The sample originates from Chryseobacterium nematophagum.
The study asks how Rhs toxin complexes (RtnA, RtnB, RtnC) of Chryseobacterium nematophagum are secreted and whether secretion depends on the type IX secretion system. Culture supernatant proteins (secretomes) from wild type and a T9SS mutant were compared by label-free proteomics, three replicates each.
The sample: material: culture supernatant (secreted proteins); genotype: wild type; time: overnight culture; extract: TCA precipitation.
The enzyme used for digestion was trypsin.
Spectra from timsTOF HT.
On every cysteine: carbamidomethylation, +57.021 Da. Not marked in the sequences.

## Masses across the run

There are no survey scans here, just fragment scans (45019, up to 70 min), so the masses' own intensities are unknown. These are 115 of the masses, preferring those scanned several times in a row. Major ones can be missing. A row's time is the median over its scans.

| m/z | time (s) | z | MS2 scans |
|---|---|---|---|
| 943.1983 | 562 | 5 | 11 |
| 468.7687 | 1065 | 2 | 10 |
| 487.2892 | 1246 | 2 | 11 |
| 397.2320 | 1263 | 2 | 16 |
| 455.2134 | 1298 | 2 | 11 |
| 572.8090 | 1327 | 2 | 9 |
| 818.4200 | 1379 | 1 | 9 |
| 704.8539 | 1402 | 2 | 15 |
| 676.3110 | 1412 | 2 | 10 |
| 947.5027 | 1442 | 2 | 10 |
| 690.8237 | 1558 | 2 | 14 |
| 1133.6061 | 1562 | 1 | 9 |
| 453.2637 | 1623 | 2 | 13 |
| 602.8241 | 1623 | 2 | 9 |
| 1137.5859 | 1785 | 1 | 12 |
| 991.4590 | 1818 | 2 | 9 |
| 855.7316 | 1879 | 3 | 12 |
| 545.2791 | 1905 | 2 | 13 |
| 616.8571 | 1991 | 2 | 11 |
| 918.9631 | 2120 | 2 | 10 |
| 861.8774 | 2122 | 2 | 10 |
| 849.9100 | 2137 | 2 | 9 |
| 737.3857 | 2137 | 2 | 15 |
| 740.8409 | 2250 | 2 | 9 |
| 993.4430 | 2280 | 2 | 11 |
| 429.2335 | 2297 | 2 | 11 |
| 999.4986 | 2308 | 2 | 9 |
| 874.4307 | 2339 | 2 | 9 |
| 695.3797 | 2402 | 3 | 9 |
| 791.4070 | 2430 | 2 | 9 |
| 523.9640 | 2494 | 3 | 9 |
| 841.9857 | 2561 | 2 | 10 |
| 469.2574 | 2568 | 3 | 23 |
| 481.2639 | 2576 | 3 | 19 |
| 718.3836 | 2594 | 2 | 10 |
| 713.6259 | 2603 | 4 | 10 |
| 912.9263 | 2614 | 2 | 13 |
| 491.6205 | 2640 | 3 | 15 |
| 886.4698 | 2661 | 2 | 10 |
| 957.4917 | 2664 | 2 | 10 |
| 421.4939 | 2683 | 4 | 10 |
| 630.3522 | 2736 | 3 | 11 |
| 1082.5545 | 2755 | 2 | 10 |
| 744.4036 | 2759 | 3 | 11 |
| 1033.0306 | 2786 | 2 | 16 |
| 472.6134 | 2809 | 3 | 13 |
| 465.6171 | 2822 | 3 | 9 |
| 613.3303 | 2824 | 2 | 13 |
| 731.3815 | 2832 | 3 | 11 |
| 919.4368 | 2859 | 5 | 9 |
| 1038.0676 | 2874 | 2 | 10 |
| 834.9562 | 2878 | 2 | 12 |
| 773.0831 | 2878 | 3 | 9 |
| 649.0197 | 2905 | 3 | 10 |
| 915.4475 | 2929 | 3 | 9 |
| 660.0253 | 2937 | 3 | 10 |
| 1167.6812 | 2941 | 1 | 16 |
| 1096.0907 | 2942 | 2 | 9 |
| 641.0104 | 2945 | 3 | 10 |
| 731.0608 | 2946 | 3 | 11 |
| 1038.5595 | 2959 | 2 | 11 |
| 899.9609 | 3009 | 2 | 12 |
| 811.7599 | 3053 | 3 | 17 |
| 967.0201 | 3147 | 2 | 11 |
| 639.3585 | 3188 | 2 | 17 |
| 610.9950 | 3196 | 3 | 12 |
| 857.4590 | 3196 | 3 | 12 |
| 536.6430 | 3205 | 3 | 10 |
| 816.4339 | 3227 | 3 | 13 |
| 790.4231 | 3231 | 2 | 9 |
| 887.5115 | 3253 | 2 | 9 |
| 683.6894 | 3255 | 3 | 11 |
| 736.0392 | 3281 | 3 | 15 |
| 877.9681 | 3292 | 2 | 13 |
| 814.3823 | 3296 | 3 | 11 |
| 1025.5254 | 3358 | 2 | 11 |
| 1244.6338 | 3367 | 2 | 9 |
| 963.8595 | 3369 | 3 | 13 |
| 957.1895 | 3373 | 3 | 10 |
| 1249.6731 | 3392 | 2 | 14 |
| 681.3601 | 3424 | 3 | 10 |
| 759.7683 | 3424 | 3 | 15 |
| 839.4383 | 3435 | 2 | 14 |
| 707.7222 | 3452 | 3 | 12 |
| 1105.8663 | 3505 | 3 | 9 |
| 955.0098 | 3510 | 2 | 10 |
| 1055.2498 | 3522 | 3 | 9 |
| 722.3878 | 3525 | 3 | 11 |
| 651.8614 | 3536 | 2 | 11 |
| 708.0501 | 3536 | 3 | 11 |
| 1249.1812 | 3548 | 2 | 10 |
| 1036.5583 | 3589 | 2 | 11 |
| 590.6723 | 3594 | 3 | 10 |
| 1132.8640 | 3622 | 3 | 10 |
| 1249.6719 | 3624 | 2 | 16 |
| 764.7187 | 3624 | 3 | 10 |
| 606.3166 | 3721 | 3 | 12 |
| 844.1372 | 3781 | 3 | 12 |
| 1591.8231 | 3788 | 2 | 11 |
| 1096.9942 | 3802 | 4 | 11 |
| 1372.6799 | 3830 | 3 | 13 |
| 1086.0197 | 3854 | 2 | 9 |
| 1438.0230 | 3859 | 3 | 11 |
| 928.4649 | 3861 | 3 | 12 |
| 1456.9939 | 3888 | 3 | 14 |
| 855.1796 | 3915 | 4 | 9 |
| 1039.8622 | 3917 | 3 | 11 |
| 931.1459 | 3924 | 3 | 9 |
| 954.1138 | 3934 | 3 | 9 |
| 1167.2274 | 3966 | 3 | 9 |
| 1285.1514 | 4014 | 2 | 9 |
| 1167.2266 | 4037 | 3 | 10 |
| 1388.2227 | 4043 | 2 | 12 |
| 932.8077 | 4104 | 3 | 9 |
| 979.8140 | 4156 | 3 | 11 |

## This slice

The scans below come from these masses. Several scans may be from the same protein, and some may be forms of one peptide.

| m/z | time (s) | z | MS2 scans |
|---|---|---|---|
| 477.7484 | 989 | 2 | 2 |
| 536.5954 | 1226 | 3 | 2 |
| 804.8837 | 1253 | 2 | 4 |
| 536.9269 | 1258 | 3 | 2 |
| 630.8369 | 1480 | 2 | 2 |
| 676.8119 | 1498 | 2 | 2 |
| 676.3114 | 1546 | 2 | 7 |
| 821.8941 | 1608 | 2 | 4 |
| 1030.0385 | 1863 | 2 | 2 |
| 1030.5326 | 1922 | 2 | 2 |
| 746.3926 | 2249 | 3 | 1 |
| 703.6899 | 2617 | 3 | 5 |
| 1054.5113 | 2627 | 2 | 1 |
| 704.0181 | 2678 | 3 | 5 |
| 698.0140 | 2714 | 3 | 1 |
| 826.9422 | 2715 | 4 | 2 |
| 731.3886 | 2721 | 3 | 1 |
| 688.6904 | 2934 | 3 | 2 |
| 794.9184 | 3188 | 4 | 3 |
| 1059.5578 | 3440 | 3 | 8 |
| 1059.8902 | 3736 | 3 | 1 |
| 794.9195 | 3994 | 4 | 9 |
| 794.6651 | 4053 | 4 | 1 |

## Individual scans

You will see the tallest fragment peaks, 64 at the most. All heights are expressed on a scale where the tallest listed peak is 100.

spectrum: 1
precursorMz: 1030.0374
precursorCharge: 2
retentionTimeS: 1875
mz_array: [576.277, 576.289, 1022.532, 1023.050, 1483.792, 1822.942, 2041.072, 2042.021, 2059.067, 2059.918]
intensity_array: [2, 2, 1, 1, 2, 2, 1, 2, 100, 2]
Peaks accounted for:
- 576.277: y5
- 1822.942: y16
- 1483.792: b13
- 2059.067: p
Best match: HVVYSVTVNNKEIPNMSK
Match probability: 60%
Other contenders: none close

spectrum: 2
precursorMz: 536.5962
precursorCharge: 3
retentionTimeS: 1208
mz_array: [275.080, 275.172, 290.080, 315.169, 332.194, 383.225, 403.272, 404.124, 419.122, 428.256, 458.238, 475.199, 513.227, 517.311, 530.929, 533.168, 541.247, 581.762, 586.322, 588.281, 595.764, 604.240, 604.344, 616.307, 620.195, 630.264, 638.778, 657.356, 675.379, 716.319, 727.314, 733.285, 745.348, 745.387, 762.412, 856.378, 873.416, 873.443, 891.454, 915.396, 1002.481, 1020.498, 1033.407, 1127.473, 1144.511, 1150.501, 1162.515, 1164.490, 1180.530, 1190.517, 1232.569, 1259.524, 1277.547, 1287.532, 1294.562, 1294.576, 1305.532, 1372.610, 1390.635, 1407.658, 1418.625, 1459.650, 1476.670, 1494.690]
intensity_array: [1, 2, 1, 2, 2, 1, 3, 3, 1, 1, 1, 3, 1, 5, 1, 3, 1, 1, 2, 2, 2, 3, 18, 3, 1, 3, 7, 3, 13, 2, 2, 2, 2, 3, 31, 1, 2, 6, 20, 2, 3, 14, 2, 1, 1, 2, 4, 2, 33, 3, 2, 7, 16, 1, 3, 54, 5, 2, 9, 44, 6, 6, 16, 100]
Peaks accounted for:
- 275.172: y2 +QK
- 403.272: y3 +K
- 517.311: y4 +N
- 604.344: y5 +S
- 675.379: y6 +A
- 762.412: y7 +S
- 891.454: y8 +E
- 1020.498: y9 +E
- 1180.530: y10 +C
- 1294.562: y11 +N
- 1407.658: y12 +L
- 1494.690: y13 +S
- 428.256: b4
- 588.281: b5 +C
- 745.387: y7-NH3
- 873.443: y8-H2O
- 1002.481: y9-H2O
- 1162.515: y10-H2O
- 581.762: y10-H2O++
- 1277.547: y11-NH3
- 638.778: y11-H2O++
- 1390.635: y12-NH3
- 1476.670: y13-H2O
- 915.396: b8-H2O
- 275.080: int. NC
- 290.080: int. CE
- 315.169: int. SLN
- 404.124: int. NCE
- 419.122: int. CEE
- 458.238: int. SNKQ
- 475.199: int. SLNC
- 533.168: int. NCEE
Best match: ISLNCEESASNKQK
Match probability: 99%
Other contenders: none close

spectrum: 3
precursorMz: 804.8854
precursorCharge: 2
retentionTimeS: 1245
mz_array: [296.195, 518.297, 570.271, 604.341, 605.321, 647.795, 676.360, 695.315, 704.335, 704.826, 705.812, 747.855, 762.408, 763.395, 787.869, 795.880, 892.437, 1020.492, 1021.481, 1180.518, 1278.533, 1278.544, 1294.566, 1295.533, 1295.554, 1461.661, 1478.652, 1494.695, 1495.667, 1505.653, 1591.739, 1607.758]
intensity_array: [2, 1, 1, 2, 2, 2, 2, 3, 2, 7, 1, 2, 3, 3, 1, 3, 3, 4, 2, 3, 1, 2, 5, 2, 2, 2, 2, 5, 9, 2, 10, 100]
Relative to scan 2, this peptide measures about 0.99 Da heavier. Moved by the same mass: that scan's y4 to 518.297, y5 to 605.321, y6 to 676.360, y7 to 763.395, y8 to 892.437.
Peaks accounted for:
- 518.297: y4
- 605.321: y5 +S
- 676.360: y6 +A
- 763.395: y7 +S
- 892.437: y8 +E
- 1021.481: y9 +E
- 1295.554: y11 +NC
- 704.826: y12++ +L
- 1495.667: y13 +S
- 1278.533: y11-NH3
- 1478.652: y13-NH3
- 296.195: b3-H2O
- 570.271: b5-H2O
- 795.880: p-H2O++
Best match: ISLNCEESASNKQ(deam)K
Match probability: 60%
Other contenders: ISLNCEESASN(deam)KQK 35%
The site of the modification is ambiguous.

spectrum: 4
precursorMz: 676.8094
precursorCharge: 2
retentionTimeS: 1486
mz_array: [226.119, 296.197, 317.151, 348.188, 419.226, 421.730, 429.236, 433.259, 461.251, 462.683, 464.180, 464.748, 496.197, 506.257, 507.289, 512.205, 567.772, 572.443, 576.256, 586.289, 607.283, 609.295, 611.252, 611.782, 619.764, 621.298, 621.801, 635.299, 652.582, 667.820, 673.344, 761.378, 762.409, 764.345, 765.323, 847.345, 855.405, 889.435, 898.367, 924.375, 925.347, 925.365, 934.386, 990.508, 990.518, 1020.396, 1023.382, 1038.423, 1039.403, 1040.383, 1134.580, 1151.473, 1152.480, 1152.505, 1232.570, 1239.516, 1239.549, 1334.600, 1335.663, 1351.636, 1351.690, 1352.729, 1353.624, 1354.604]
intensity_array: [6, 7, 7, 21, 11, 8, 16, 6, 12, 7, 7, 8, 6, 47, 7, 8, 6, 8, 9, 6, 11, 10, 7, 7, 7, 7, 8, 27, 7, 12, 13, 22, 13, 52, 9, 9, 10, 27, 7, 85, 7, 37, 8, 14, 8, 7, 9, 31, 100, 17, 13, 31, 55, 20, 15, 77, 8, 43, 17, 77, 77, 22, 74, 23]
Compared with scan 2, the neutral mass is about 255.16 Da lighter. Moved by the same mass: that scan's y11 to 1039.403 (y9 here), y12 to 1152.480 (y10 here), y13 to 1239.516 (y11 here).
Peaks accounted for:
- 348.188: y3 +SNK
- 419.226: y4 +A
- 506.257: y5 +S
- 635.299: y6 +E
- 764.345: y7 +E
- 924.375: y8 +C
- 462.683: y8++
- 1039.403: y9 +N(deam)
- 1152.480: y10 +L
- 1239.516: y11 +S
- 429.236: b4
- 847.345: b7 +CEE
- 934.386: b8 +S
- 611.252: y11-H2O++
- 296.197: b3-H2O
Best match: ISLN(deam)CEESASNK
Match probability: 99%
Other contenders: none close

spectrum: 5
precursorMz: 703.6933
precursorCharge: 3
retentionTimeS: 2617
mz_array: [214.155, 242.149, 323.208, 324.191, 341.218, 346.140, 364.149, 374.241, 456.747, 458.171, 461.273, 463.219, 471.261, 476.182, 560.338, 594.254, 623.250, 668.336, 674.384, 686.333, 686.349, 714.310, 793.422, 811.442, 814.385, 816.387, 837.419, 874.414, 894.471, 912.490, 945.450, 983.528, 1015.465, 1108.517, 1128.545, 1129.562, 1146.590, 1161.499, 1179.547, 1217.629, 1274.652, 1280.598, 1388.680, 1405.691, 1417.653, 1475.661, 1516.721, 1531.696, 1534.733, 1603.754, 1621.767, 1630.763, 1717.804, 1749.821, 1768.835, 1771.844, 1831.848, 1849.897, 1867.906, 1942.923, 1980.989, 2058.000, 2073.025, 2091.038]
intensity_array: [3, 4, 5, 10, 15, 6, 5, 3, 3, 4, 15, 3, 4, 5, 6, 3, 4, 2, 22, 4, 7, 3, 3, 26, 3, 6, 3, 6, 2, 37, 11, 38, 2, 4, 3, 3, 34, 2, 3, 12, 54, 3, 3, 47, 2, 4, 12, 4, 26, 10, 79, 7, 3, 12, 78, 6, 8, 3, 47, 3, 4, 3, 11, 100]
Peaks accounted for:
- 374.241: y3 +NIK
- 461.273: y4 +S
- 560.338: y5 +V
- 674.384: y6 +N
- 811.442: y7 +H
- 912.490: y8 +T
- 456.747: y8++
- 983.528: y9 +A
- 1146.590: y10 +Y
- 1217.629: y11 +A
- 1274.652: y12 +G
- 1405.691: y13 +M
- 1534.733: y14 +E
- 1621.767: y15 +S
- 1768.835: y16 +F
- 1867.906: y17 +V
- 1980.989: y18 +L
- 242.149: b2 +QL
- 341.218: b3 +V
- 1129.562: y10-NH3
- 1516.721: y14-H2O
- 1603.754: y15-H2O
- 1849.897: y17-H2O
- 323.208: b3-H2O
- 324.191: b3-NH3
- 471.261: b4-NH3
- 686.349: b6-H2O
- 874.414: b8-H2O
- 945.450: b9-H2O
- 1108.517: b10-H2O
- 1179.547: b11-H2O
- 1280.598: b12-H2O
- 1417.653: b13-H2O
- 1531.696: b14-H2O
- 1630.763: b15-H2O
- 816.387: b15-NH3++
- 1717.804: b16-H2O
- 1831.848: b17-H2O
- 214.155: a2
- 346.140: int. FSE-H2O
- 364.149: int. FSE
- 463.219: int. VFSE
Best match: QLVFSEMGAYATHNVSNIK
Match probability: 99%
Other contenders: none close

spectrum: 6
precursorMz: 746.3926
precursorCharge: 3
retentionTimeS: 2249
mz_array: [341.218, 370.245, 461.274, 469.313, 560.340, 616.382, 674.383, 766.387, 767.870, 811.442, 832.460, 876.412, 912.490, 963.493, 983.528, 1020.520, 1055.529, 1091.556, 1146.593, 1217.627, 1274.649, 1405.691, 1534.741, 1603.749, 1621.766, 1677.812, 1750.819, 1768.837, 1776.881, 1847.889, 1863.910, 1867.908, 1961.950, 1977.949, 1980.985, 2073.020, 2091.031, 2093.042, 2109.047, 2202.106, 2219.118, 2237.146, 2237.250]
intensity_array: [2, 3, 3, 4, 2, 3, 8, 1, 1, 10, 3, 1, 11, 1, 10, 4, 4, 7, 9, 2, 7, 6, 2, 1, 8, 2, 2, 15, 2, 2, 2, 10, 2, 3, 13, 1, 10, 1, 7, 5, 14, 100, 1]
Compared with scan 5, this peptide measures about 128.10 Da heavier. The peaks in common include scan 5's y11, y12, y13, y14, y15, y16, y17 and y18. Shifted by that mass: scan 5's b2 to 370.245 (b3 here), b3 to 469.313 (b4 here).
Peaks accounted for:
- 461.274: y4
- 560.340: y5 +V
- 674.383: y6 +N
- 811.442: y7 +H
- 912.490: y8 +T
- 983.528: y9 +A
- 1146.593: y10 +Y
- 1217.627: y11 +A
- 1274.649: y12 +G
- 1405.691: y13 +M
- 1534.741: y14 +E
- 767.870: y14++
- 1621.766: y15 +S
- 1768.837: y16 +F
- 1867.908: y17 +V
- 1980.985: y18 +L
- 2109.047: y19 +Q
- 370.245: b3 +KQL
- 469.313: b4 +V
- 616.382: b5 +F
- 832.460: b7 +SE
- 963.493: b8 +M
- 1020.520: b9 +G
- 1091.556: b10 +A
- 1677.812: b15
- 1776.881: b16 +V
- 1863.910: b17 +S
- 1977.949: b18 +N
- 2091.031: b19 +I
- 1603.749: y15-H2O
- 1750.819: y16-H2O
- 876.412: y16-NH3++
- 2073.020: b19-H2O
- 2237.146: p
- 341.218: int. QLV
Best match: KQLVFSEMGAYATHNVSNIK
Match probability: 99%
Other contenders: none close

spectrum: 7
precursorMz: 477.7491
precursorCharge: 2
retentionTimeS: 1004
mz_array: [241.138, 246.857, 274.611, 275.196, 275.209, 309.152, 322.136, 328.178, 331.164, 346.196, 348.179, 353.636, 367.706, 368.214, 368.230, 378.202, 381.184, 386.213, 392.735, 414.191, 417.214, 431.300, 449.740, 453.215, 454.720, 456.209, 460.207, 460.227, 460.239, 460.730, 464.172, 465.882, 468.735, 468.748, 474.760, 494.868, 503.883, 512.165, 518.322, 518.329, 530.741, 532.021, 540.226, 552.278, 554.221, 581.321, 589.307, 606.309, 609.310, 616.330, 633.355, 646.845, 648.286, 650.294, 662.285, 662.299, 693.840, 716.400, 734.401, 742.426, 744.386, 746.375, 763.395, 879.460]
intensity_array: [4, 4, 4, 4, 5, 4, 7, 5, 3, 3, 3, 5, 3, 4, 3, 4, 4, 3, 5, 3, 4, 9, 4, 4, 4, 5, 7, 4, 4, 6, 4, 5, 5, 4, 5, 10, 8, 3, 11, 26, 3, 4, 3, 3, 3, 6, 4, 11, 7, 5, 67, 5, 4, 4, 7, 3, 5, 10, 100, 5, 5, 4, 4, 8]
Peaks accounted for:
- 275.209: y2 +KK
- 431.300: y4 +GV
- 518.329: y5 +S
- 633.355: y6 +D
- 734.401: y7 +T
- 367.706: y7++
- 322.136: b3 +GYT
- 616.330: y6-NH3
- 716.400: y7-H2O
- 879.460: y8-H2O
- 662.285: b7-H2O
- 468.748: p-H2O++
Best match: GYTDSGVKK
Match probability: 99%
Other contenders: none close

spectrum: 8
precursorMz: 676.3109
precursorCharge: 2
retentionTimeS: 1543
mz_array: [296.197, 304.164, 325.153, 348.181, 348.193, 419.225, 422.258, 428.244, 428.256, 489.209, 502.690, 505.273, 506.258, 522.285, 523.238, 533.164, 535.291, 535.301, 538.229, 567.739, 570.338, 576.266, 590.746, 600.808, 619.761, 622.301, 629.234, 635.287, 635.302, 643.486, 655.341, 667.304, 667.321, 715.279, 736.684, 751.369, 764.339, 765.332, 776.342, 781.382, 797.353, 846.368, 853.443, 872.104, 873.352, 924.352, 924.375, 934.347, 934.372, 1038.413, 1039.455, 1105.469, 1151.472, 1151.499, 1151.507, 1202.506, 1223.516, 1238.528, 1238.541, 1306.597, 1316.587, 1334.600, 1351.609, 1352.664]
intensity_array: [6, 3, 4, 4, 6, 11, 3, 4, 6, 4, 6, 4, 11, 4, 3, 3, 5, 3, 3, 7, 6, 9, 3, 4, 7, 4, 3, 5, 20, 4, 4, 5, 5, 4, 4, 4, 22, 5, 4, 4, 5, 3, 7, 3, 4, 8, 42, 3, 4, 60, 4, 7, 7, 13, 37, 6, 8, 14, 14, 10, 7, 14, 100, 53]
Relative to scan 4, this peptide measures about 1.00 Da lighter. Shared peaks include scan 4's y3, y4, y5, y6, y7 and y8. Shifted by that mass: that scan's y9 to 1038.413, y10 to 1151.499, y11 to 1238.528.
Peaks accounted for:
- 348.193: y3 +SNK
- 419.225: y4 +A
- 506.258: y5 +S
- 635.302: y6 +E
- 764.339: y7 +E
- 924.375: y8 +C
- 1038.413: y9 +N
- 1151.499: y10 +L
- 1238.528: y11 +S
- 619.761: y11++
- 428.256: b4
- 846.368: b7 +CEE
- 567.739: y10-NH3++
- 296.197: b3-H2O
- 667.304: p-H2O++
- 1351.609: p
- 533.164: int. NCEE
Best match: ISLNCEESASNK
Match probability: 99%
Other contenders: none close

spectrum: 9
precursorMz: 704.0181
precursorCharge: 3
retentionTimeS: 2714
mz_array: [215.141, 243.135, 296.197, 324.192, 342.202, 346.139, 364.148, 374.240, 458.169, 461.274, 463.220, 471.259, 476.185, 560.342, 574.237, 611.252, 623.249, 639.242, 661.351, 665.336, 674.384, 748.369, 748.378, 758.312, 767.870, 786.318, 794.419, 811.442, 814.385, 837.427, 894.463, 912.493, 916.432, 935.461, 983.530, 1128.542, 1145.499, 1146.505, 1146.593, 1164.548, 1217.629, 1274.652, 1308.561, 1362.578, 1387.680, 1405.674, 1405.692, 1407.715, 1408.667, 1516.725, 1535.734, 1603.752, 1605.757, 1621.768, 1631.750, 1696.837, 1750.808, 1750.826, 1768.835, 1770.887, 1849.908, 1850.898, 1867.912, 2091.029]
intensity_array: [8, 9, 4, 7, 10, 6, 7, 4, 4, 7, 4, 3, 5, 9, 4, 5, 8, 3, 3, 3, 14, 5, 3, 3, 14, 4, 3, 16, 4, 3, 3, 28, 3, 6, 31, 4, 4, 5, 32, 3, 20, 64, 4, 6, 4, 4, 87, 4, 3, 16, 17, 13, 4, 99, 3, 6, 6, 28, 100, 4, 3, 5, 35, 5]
Compared with scan 5, the neutral mass is about 0.97 Da heavier. The peaks in common include that scan's y9, y10, y11, y12, y13, y15, y16 and y17. Moved by the same mass: that scan's b3 to 342.202.
Peaks accounted for:
- 374.240: y3 +NIK
- 461.274: y4 +S
- 560.342: y5 +V
- 674.384: y6 +N
- 811.442: y7 +H
- 912.493: y8 +T
- 983.530: y9 +A
- 1146.593: y10 +Y
- 1217.629: y11 +A
- 1274.652: y12 +G
- 1405.692: y13 +M
- 767.870: y14++ +E
- 1621.768: y15 +S
- 1768.835: y16 +F
- 1867.912: y17 +V
- 243.135: b2 +Q(deam)L
- 342.202: b3 +V
- 794.419: y7-NH3
- 1387.680: y13-H2O
- 1516.725: y14-H2O
- 1603.752: y15-H2O
- 1750.826: y16-H2O
- 1849.908: y17-H2O
- 324.192: b3-H2O
- 471.259: b4-H2O
- 1631.750: b15-H2O
- 215.141: a2
- 346.139: int. FSE-H2O
- 364.148: int. FSE
- 463.220: int. VFSE
- 1850.898: y17-H2O 13C
Best match: Q(deam)LVFSEMGAYATHNVSNIK
Match probability: 99%
Other contenders: none close

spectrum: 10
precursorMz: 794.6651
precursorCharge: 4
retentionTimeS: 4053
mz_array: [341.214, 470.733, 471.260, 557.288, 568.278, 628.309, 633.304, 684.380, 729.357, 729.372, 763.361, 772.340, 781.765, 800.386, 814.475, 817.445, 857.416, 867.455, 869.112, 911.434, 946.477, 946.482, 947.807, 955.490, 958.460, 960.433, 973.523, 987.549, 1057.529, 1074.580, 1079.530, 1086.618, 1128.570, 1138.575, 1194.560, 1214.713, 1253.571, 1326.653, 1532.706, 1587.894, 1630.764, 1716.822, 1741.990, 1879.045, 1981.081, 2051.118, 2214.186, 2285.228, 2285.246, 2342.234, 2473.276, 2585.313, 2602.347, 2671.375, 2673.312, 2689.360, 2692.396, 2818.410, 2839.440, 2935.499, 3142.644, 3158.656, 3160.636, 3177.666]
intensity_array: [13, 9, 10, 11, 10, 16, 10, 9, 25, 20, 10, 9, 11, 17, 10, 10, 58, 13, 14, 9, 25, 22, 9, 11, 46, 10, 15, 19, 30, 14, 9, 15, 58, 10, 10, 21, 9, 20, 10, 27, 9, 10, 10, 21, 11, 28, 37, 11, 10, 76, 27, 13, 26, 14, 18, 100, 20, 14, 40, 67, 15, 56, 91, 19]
Peaks accounted for:
- 973.523: y9
- 1086.618: y10 +L
- 1214.713: y11 +K
- 814.475: y15++
- 1741.990: y16 +N
- 1879.045: y17 +H
- 2051.118: y19 +AT
- 684.380: y19+++
- 2214.186: y20 +Y
- 2285.228: y21 +A
- 2342.234: y22 +G
- 471.260: b4
Best match: (pyro)-QLVFSEM(ox)GAYATHNVSNIKLENNSIIVGK
Match probability: 90%
Other contenders: none close

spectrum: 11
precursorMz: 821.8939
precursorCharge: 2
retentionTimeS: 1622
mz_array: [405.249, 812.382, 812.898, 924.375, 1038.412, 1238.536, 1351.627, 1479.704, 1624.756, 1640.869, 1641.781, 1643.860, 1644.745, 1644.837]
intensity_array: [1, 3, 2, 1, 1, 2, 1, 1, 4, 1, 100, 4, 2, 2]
Relative to scan 8, the neutral mass is about 291.17 Da heavier. Recurring here: scan 8's y8, y9 and y11.
Peaks accounted for:
- 924.375: y8
- 1038.412: y9 +N
- 1238.536: y11 +SL
- 1351.627: y12 +I
- 1479.704: y13 +K
- 405.249: b3 +YKI
- 812.898: p-H2O++
Best match: YKISLNCEESASNK
Match probability: 90%
Other contenders: none close

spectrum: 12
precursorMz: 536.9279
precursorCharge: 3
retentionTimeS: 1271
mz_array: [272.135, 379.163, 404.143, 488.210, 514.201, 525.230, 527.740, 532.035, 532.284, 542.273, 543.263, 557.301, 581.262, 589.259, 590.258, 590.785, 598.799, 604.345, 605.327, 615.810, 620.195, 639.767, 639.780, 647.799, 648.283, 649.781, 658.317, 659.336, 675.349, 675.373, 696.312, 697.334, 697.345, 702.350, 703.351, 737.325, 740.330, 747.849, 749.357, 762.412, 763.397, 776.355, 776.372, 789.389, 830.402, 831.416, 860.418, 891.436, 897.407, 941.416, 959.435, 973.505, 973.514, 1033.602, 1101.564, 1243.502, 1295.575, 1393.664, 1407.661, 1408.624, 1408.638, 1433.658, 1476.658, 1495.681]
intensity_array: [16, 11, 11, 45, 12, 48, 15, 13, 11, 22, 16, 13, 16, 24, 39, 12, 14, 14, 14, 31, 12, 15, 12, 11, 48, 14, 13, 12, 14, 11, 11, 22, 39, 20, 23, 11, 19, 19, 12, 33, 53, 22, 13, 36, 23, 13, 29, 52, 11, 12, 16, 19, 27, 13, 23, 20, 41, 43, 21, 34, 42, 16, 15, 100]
Peaks accounted for:
- 604.345: y5
- 675.373: y6 +A
- 762.412: y7 +S
- 647.799: y11++
- 1407.661: y12 +L
- 747.849: y13++ +S
- 1476.658: y13-H2O
Best match: ISLNCEESASNKQK via the M+1 peak
Match probability: 60%
Other contenders: ISLN(deam)CEESASNKQK 10%; ISLNCEESASNKQ(deam)K 10%

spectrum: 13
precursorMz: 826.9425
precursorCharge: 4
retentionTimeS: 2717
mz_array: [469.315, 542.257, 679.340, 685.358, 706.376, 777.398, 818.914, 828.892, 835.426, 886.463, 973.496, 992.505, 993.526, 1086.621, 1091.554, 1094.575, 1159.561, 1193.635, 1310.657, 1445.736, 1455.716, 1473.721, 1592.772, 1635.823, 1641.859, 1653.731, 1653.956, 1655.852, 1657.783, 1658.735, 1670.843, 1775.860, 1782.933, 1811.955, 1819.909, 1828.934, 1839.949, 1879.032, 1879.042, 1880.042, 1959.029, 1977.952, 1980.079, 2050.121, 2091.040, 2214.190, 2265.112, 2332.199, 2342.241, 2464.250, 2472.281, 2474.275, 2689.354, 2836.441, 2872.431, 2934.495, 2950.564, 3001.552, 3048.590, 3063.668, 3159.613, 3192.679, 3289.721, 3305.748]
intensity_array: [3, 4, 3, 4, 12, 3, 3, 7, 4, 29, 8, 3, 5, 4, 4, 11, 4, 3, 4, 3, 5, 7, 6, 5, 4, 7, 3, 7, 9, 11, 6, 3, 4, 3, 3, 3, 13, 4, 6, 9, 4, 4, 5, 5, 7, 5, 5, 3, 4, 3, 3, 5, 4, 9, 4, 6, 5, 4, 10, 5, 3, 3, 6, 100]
Against scan 6, this peptide measures about 1067.58 Da heavier. The peaks in common include scan 6's b4, b10, b18 and b19. Moved by the same mass: scan 6's y7 to 1879.042 (y17 here), y8 to 1980.079 (y18 here), y10 to 2214.190 (y20 here), y12 to 2342.241 (y22 here), y16 to 2836.441 (y26 here).
Peaks accounted for:
- 1086.621: y10
- 1879.042: y17
- 1980.079: y18 +T
- 2214.190: y20 +YA
- 2342.241: y22 +GA
- 2836.441: y26
- 3048.590: y28 +LV
- 469.315: b4
- 1091.554: b10
- 1977.952: b18
- 2091.040: b19 +I
- 2332.199: b21 +KL
- 2689.354: b24 +ENN
- 3159.613: y29-NH3
- 2872.431: b26-NH3
- 1880.042: y17 13C
Best match: KQLVFSEMGAYATHNVSNIKLENNSIIVGK
Match probability: 90%
Other contenders: none close
Apparently also in the isolation window: GTSGSAVTSSIPLSDFK (2+), giving y6 706.376, y9 993.526, y10 1094.575, y11 1193.635

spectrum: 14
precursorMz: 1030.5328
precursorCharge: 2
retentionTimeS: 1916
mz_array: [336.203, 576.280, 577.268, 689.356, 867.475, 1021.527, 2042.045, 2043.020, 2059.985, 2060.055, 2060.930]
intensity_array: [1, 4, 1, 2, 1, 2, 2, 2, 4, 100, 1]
Peaks accounted for:
- 576.280: y5
- 689.356: y6 +I
- 336.203: b3 +HVV
- 867.475: b8-H2O
- 1021.527: p-H2O++
- 2060.055: p
Best match: HVVYSVTVNN(deam)KEIPNMSK
Match probability: 20%
Other contenders: HVVYSVTVNNKEIPNMSK via the M+1 peak 20%; HVVYSVTVN(deam)NKEIPNMSK 15%

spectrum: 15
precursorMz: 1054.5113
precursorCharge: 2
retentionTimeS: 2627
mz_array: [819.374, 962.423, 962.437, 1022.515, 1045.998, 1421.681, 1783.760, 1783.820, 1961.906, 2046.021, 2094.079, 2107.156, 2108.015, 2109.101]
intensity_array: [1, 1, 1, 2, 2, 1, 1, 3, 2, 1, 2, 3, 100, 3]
Peaks accounted for:
- 1421.681: y13
- 819.374: y15++ +SE
- 962.423: b9
- 1961.906: b18
- 1022.515: p-CH4SO++
- 1045.998: p-NH3++
- 2108.015: p
Best match: (pyro)-QLVFSEM(ox)GAYATHNVSNIK
Match probability: 60%
Other contenders: none close

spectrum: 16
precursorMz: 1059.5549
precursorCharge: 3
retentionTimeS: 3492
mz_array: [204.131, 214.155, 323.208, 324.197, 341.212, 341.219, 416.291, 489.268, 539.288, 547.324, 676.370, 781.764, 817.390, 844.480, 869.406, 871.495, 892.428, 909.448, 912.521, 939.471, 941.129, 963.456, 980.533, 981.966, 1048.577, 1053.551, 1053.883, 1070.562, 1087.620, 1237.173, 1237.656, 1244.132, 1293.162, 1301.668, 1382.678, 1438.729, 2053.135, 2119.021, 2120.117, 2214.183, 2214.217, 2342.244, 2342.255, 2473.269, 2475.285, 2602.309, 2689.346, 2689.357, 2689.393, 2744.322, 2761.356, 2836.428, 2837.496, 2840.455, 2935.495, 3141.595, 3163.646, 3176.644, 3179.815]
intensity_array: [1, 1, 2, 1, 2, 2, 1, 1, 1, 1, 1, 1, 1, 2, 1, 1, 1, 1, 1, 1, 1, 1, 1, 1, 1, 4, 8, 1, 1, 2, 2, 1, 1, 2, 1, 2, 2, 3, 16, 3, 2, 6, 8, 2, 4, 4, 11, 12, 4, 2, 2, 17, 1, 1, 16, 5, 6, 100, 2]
Compared with scan 13, this peptide measures about 128.10 Da lighter. Shared peaks include scan 13's y20, y22 and y26. Shifted by that mass: that scan's b4 to 341.219 (b3 here), b10 to 963.456 (b9 here).
Peaks accounted for:
- 204.131: y2 +GK
- 416.291: y4 +IV
- 844.480: y8
- 871.495: y16++
- 2214.183: y20
- 2342.244: y22 +GA
- 2473.269: y23 +M
- 2602.309: y24 +E
- 1301.668: y24++
- 2689.357: y25 +S
- 2836.428: y26 +F
- 2935.495: y27 +V
- 341.219: b3 +QLV
- 892.428: b8
- 963.456: b9 +A
- 981.966: b18++
- 2761.356: b25
- 1293.162: y24-NH3++
- 323.208: b3-H2O
- 324.197: b3-NH3
- 817.390: b7-H2O
- 2744.322: b25-NH3
- 214.155: a2
- 1053.551: p-H2O+++
- 1053.883: p-NH3+++
- 3176.644: p
Best match: QLVFSEMGAYATHNVSNIKLENNSIIVGK
Match probability: 90%
Other contenders: none close

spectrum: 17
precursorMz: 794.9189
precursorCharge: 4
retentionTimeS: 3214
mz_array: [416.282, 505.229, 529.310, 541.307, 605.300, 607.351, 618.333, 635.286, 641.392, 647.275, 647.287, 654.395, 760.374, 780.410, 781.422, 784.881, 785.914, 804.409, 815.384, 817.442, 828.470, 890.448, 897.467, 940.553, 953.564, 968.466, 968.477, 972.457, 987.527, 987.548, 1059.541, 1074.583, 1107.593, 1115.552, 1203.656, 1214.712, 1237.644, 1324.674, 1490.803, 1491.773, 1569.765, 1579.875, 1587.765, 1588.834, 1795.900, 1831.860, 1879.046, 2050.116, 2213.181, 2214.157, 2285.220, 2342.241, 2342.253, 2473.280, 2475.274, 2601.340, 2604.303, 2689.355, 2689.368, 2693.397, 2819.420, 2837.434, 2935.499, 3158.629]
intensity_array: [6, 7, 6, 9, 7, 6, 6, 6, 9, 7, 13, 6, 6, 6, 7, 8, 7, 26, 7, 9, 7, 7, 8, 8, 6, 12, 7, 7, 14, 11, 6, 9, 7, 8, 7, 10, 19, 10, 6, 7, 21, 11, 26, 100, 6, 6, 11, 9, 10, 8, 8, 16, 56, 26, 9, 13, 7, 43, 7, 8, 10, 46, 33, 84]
The same neutral mass as scan 16, in a different charge state, but 5 min earlier. Shared peaks include that scan's y4, y20, y22, y23, y25 and y27.
Peaks accounted for:
- 416.282: y4
- 1214.712: y11
- 1879.046: y17
- 2214.157: y20 +YAT
- 1107.593: y20++
- 2285.220: y21 +A
- 2342.241: y22 +G
- 781.422: y22+++
- 2473.280: y23 +M
- 2689.355: y25 +SE
- 2935.499: y27 +VF
- 2819.420: y26-NH3
- 1831.860: b17-H2O
Best match: QLVFSEMGAYATHNVSNIKLENNSIIVGK
Match probability: 90%
Other contenders: none close

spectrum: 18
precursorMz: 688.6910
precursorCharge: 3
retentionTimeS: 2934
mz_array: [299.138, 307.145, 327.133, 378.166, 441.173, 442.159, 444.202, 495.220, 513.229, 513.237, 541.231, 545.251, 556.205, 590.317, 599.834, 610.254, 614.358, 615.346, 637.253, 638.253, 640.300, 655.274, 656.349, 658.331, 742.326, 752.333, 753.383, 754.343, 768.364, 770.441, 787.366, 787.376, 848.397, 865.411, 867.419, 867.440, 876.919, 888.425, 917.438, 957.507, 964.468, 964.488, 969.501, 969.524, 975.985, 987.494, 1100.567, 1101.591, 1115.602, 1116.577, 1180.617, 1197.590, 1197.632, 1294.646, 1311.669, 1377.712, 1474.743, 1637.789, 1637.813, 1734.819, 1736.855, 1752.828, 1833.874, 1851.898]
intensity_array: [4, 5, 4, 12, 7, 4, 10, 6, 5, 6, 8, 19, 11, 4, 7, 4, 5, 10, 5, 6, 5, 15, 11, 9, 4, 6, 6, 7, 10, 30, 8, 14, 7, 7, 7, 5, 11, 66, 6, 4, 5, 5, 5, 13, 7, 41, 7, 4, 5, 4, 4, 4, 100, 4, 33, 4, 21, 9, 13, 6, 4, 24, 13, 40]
Peaks accounted for:
- 307.145: y2 +CK
- 444.202: y3 +H
- 545.251: y4 +T
- 658.331: y5 +I
- 787.376: y6 +E
- 888.425: y7 +T
- 987.494: y8 +V
- 1100.567: y9 +L
- 1197.632: y10 +P
- 1311.669: y11 +N
- 656.349: y11++
- 1474.743: y12 +Y
- 1637.789: y13 +Y
- 1752.828: y14 +D
- 876.919: y14++
- 1851.898: y15 +V
- 975.985: y16++ +V
- 590.317: b5
- 753.383: b6 +Y
- 867.419: b7 +N
- 964.468: b8 +P
- 1180.617: y10-NH3
- 1294.646: y11-NH3
- 1734.819: y14-H2O
- 1833.874: y15-H2O
- 917.438: y15-H2O++
- 299.138: int. YY-CO
- 327.133: int. YY
- 378.166: int. VDY
- 442.159: int. DYY
- 541.231: int. VDYY
- 556.205: int. DYYN
Best match: IVVDYYNPLVTEITHCK
Match probability: 99%
Other contenders: none close

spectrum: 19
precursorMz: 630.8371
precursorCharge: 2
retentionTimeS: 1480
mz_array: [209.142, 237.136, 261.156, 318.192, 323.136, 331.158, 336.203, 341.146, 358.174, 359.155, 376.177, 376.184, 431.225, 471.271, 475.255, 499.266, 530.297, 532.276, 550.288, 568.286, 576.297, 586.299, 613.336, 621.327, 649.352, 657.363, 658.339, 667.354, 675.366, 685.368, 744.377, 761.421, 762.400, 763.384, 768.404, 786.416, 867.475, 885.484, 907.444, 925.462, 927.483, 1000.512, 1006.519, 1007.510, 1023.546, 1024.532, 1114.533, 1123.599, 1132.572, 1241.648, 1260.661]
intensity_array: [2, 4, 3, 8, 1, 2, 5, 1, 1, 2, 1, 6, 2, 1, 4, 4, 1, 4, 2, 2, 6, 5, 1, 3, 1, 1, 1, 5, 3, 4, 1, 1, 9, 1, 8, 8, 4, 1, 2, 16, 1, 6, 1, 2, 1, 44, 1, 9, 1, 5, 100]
Peaks accounted for:
- 261.156: y2 +NK
- 376.184: y3 +N(deam)
- 475.255: y4 +V
- 576.297: y5 +T
- 675.366: y6 +V
- 762.400: y7 +S
- 925.462: y8 +Y
- 1024.532: y9 +V
- 1123.599: y10 +V
- 237.136: b2 +HV
- 336.203: b3 +V
- 499.266: b4 +Y
- 586.299: b5 +S
- 685.368: b6 +V
- 786.416: b7 +T
- 885.484: b8 +V
- 1000.512: b9 +N(deam)
- 358.174: y3-H2O
- 359.155: y3-NH3
- 657.363: y6-H2O
- 658.339: y6-NH3
- 1006.519: y9-H2O
- 1007.510: y9-NH3
- 318.192: b3-H2O
- 568.286: b5-H2O
- 667.354: b6-H2O
- 768.404: b7-H2O
- 867.475: b8-H2O
- 209.142: a2
- 471.271: a4
- 1260.661: p
Best match: HVVYSVTVN(deam)NK
Match probability: 98%
Other contenders: none close

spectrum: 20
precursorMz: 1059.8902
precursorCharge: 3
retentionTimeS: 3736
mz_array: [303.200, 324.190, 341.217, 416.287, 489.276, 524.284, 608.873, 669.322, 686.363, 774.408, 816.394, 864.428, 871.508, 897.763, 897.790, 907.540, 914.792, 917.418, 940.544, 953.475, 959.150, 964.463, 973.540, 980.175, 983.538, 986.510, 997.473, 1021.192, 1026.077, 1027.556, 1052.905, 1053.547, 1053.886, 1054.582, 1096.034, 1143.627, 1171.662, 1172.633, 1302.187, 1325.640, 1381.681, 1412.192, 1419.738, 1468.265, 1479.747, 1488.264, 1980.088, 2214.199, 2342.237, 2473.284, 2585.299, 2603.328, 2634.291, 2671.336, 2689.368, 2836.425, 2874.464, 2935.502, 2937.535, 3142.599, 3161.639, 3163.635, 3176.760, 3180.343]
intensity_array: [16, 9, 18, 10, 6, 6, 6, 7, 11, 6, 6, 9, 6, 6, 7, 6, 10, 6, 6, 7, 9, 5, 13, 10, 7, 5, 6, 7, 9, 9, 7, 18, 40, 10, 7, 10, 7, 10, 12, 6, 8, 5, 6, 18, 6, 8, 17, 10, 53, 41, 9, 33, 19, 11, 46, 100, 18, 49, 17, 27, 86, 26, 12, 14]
Peaks accounted for:
- 303.200: y3 +VGK
- 416.287: y4 +I
- 973.540: y9
- 871.508: y16++
- 1980.088: y18 +TH
- 1026.077: y19++ +A
- 2214.199: y20 +Y
- 2342.237: y22 +GA
- 2473.284: y23 +M
- 2689.368: y25 +SE
- 2836.425: y26 +F
- 2935.502: y27 +V
- 1468.265: y27++
- 341.217: b3 +QLV
- 2874.464: b26
- 2585.299: y24-NH3
- 2671.336: y25-H2O
- 324.190: b3-NH3
- 686.363: b6-H2O
- 816.394: b15-NH3++
- 1053.547: p-H2O+++
- 1053.886: p-NH3+++
Best match: QLVFSEMGAYATHNVSNIKLENNSIIVGK via the M+1 peak
Match probability: 85%
Other contenders: none close

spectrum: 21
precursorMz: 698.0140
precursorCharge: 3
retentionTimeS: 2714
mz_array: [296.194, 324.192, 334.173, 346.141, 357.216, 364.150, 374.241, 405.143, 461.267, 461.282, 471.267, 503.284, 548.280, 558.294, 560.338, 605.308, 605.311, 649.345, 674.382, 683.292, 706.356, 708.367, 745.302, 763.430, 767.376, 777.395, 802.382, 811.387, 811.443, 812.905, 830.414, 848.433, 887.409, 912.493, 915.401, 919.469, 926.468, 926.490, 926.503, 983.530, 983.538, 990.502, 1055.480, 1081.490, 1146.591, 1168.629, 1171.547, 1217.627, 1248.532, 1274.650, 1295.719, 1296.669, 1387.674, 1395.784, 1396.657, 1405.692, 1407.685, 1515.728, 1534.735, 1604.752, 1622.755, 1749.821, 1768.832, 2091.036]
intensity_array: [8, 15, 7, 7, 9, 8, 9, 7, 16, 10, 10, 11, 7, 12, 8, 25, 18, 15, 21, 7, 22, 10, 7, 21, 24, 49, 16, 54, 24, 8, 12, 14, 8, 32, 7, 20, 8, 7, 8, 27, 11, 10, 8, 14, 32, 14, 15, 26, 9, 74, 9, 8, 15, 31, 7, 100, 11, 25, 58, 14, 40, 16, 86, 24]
Relative to scan 5, this peptide measures about 17.04 Da lighter. The peaks in common include that scan's y8, y9, y10, y11, y12, y13, y14 and y16.
Peaks accounted for:
- 374.241: y3 +NIK
- 461.267: y4 +S
- 560.338: y5 +V
- 674.382: y6 +N
- 811.443: y7 +H
- 912.493: y8 +T
- 983.530: y9 +A
- 1146.591: y10 +Y
- 1217.627: y11 +A
- 1274.650: y12 +G
- 1405.692: y13 +M
- 1534.735: y14 +E
- 811.387: y15++ +S
- 1768.832: y16 +F
- 324.192: b3 +(pyro)-QLV
- 558.294: b5 +FS
- 357.216: y3-NH3
- 1387.674: y13-H2O
- 1604.752: y15-NH3
- 802.382: y15-H2O++
- 296.194: a3
- 346.141: int. FSE-H2O
- 364.150: int. FSE
- 405.143: int. SEMG
Best match: (pyro)-QLVFSEMGAYATHNVSNIK
Match probability: 99%
Other contenders: none close

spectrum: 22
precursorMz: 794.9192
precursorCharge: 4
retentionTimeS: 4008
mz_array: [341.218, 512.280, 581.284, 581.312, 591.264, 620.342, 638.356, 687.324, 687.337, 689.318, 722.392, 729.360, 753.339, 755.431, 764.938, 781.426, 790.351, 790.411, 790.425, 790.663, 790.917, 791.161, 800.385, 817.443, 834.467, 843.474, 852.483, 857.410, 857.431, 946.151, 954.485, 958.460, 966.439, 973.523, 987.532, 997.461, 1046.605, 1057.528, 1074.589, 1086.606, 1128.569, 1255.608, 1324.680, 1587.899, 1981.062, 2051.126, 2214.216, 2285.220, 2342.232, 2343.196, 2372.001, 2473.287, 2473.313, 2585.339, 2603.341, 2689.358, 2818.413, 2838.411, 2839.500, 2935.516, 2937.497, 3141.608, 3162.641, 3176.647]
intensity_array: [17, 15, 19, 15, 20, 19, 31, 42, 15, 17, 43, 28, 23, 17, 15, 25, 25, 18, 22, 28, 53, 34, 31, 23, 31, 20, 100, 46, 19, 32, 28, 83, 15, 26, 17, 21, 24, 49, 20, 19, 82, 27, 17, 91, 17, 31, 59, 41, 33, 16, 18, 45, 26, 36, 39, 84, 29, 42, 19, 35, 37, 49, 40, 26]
Same precursor as scan 17, but 13 min later. The peaks in common include that scan's y21, y22, y22+++, y23, y25 and y27.
Peaks accounted for:
- 973.523: y9
- 1086.606: y10 +L
- 764.938: y14++
- 2051.126: y19
- 2214.216: y20 +Y
- 2285.220: y21 +A
- 2342.232: y22 +G
- 781.426: y22+++
- 2473.287: y23 +M
- 2689.358: y25 +SE
- 946.151: y26+++ +F
- 2935.516: y27 +V
- 341.218: b3 +QLV
- 2585.339: y24-NH3
- 2818.413: y26-H2O
- 687.337: b6-NH3
- 790.411: p-H2O++++
- 790.663: p-NH3++++
- 3176.647: p
- 790.917: p-NH3++++ 13C
Best match: QLVFSEMGAYATHNVSNIKLENNSIIVGK
Match probability: 90%
Other contenders: none close

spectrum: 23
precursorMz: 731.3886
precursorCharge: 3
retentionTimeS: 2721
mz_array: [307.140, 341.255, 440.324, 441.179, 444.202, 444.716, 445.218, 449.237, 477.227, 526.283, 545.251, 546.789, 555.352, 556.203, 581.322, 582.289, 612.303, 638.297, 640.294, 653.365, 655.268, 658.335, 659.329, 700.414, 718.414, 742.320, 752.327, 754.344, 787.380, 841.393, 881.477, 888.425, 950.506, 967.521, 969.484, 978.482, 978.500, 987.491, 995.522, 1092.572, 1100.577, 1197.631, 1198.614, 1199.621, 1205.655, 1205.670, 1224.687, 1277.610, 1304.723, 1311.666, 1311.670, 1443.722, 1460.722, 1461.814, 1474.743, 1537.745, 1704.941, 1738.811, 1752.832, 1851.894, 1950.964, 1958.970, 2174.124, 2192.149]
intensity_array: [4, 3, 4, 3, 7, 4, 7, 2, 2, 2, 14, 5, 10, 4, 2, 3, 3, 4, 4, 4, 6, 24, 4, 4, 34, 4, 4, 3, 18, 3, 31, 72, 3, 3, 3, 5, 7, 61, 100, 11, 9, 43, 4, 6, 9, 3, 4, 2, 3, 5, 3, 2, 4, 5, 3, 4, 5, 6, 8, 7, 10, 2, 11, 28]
Against scan 18, this peptide measures about 128.09 Da heavier. The peaks in common include scan 18's y7, y8, y9, y10, y11, y12, y14 and y15. Moved by the same mass: scan 18's b5 to 718.414 (b6 here), b6 to 881.477 (b7 here), b7 to 995.522 (b8 here), b8 to 1092.572 (b9 here).
Peaks accounted for:
- 307.140: y2 +CK
- 444.202: y3 +H
- 545.251: y4 +T
- 658.335: y5 +I
- 787.380: y6 +E
- 888.425: y7 +T
- 444.716: y7++
- 987.491: y8 +V
- 1100.577: y9 +L
- 1197.631: y10 +P
- 1311.670: y11 +N
- 1474.743: y12 +Y
- 1752.832: y14 +DY
- 1851.894: y15 +V
- 1950.964: y16 +V
- 341.255: b3 +KIV
- 440.324: b4 +V
- 555.352: b5 +D
- 718.414: b6 +Y
- 881.477: b7 +Y
- 995.522: b8 +N
- 1092.572: b9 +P
- 546.789: b9++
- 1205.655: b10 +L
- 1304.723: b11 +V
- 969.484: y8-H2O
- 978.500: b8-NH3
- 967.521: a8
- 2192.149: p
- 441.179: int. YYN
- 556.203: int. DYYN
Best match: KIVVDYYNPLVTEITHCK
Match probability: 99%
Other contenders: none close

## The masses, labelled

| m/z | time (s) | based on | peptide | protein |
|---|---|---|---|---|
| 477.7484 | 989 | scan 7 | GYTDSGVKK | Uncharacterized protein (A0A3M7LA08) |
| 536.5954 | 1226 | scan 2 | ISLNCEESASNKQK | Uncharacterized protein (A0A3M7LA08) |
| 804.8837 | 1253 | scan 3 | ISLNCEESASNKQ(deam)K (site uncertain) | Uncharacterized protein (A0A3M7LA08) |
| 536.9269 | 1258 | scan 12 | ISLNCEESASNKQK via the M+1 peak (uncertain) | Uncharacterized protein (A0A3M7LA08), if the peptide is right |
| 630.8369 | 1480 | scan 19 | HVVYSVTVN(deam)NK | Uncharacterized protein (A0A3M7LA08) |
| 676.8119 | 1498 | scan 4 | ISLN(deam)CEESASNK | Uncharacterized protein (A0A3M7LA08) |
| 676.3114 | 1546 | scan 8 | ISLNCEESASNK | Uncharacterized protein (A0A3M7LA08) |
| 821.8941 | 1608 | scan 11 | YKISLNCEESASNK | Uncharacterized protein (A0A3M7LA08) |
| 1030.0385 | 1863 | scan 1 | HVVYSVTVNNKEIPNMSK (uncertain) | Uncharacterized protein (A0A3M7LA08), if the peptide is right |
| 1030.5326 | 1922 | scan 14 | HVVYSVTVNN(deam)KEIPNMSK (only a guess) | Uncharacterized protein (A0A3M7LA08), if the peptide is right |
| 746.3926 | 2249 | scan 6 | KQLVFSEMGAYATHNVSNIK | Uncharacterized protein (A0A3M7LA08) |
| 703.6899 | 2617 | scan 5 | QLVFSEMGAYATHNVSNIK | Uncharacterized protein (A0A3M7LA08) |
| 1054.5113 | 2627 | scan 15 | (pyro)-QLVFSEM(ox)GAYATHNVSNIK (uncertain) | Uncharacterized protein (A0A3M7LA08), if the peptide is right |
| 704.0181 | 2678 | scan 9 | Q(deam)LVFSEMGAYATHNVSNIK | Uncharacterized protein (A0A3M7LA08) |
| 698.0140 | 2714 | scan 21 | (pyro)-QLVFSEMGAYATHNVSNIK | Uncharacterized protein (A0A3M7LA08) |
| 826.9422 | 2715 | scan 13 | KQLVFSEMGAYATHNVSNIKLENNSIIVGK | Uncharacterized protein (A0A3M7LA08) |
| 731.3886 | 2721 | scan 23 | KIVVDYYNPLVTEITHCK | Enoyl-CoA hydratase (A0A3M7LEN0) |
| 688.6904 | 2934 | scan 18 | IVVDYYNPLVTEITHCK | Enoyl-CoA hydratase (A0A3M7LEN0) |
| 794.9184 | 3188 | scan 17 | QLVFSEMGAYATHNVSNIKLENNSIIVGK | Uncharacterized protein (A0A3M7LA08) |
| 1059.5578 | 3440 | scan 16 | QLVFSEMGAYATHNVSNIKLENNSIIVGK | Uncharacterized protein (A0A3M7LA08) |
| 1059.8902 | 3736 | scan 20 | QLVFSEMGAYATHNVSNIKLENNSIIVGK via the M+1 peak | Uncharacterized protein (A0A3M7LA08) |
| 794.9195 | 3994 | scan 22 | QLVFSEMGAYATHNVSNIKLENNSIIVGK | Uncharacterized protein (A0A3M7LA08) |
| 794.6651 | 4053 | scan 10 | (pyro)-QLVFSEM(ox)GAYATHNVSNIKLENNSIIVGK | Uncharacterized protein (A0A3M7LA08) |

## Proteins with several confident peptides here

- Scans 2, 3, 4, 5, 6, 7, 8, 9, 10, 11, 13, 16, 17, 19, 20, 21 and 22: 9 peptides of Uncharacterized protein (D1632_15940, A0A3M7LA08). These scans cover residues 41-78 and 82-108 of its 161 residues. Scans 1, 12, 14 and 15 may belong here too.
- Scans 18 and 23: 2 peptides of Enoyl-CoA hydratase (D1632_04580, A0A3M7LEN0). These scans cover residues 86-103 of its 266 residues.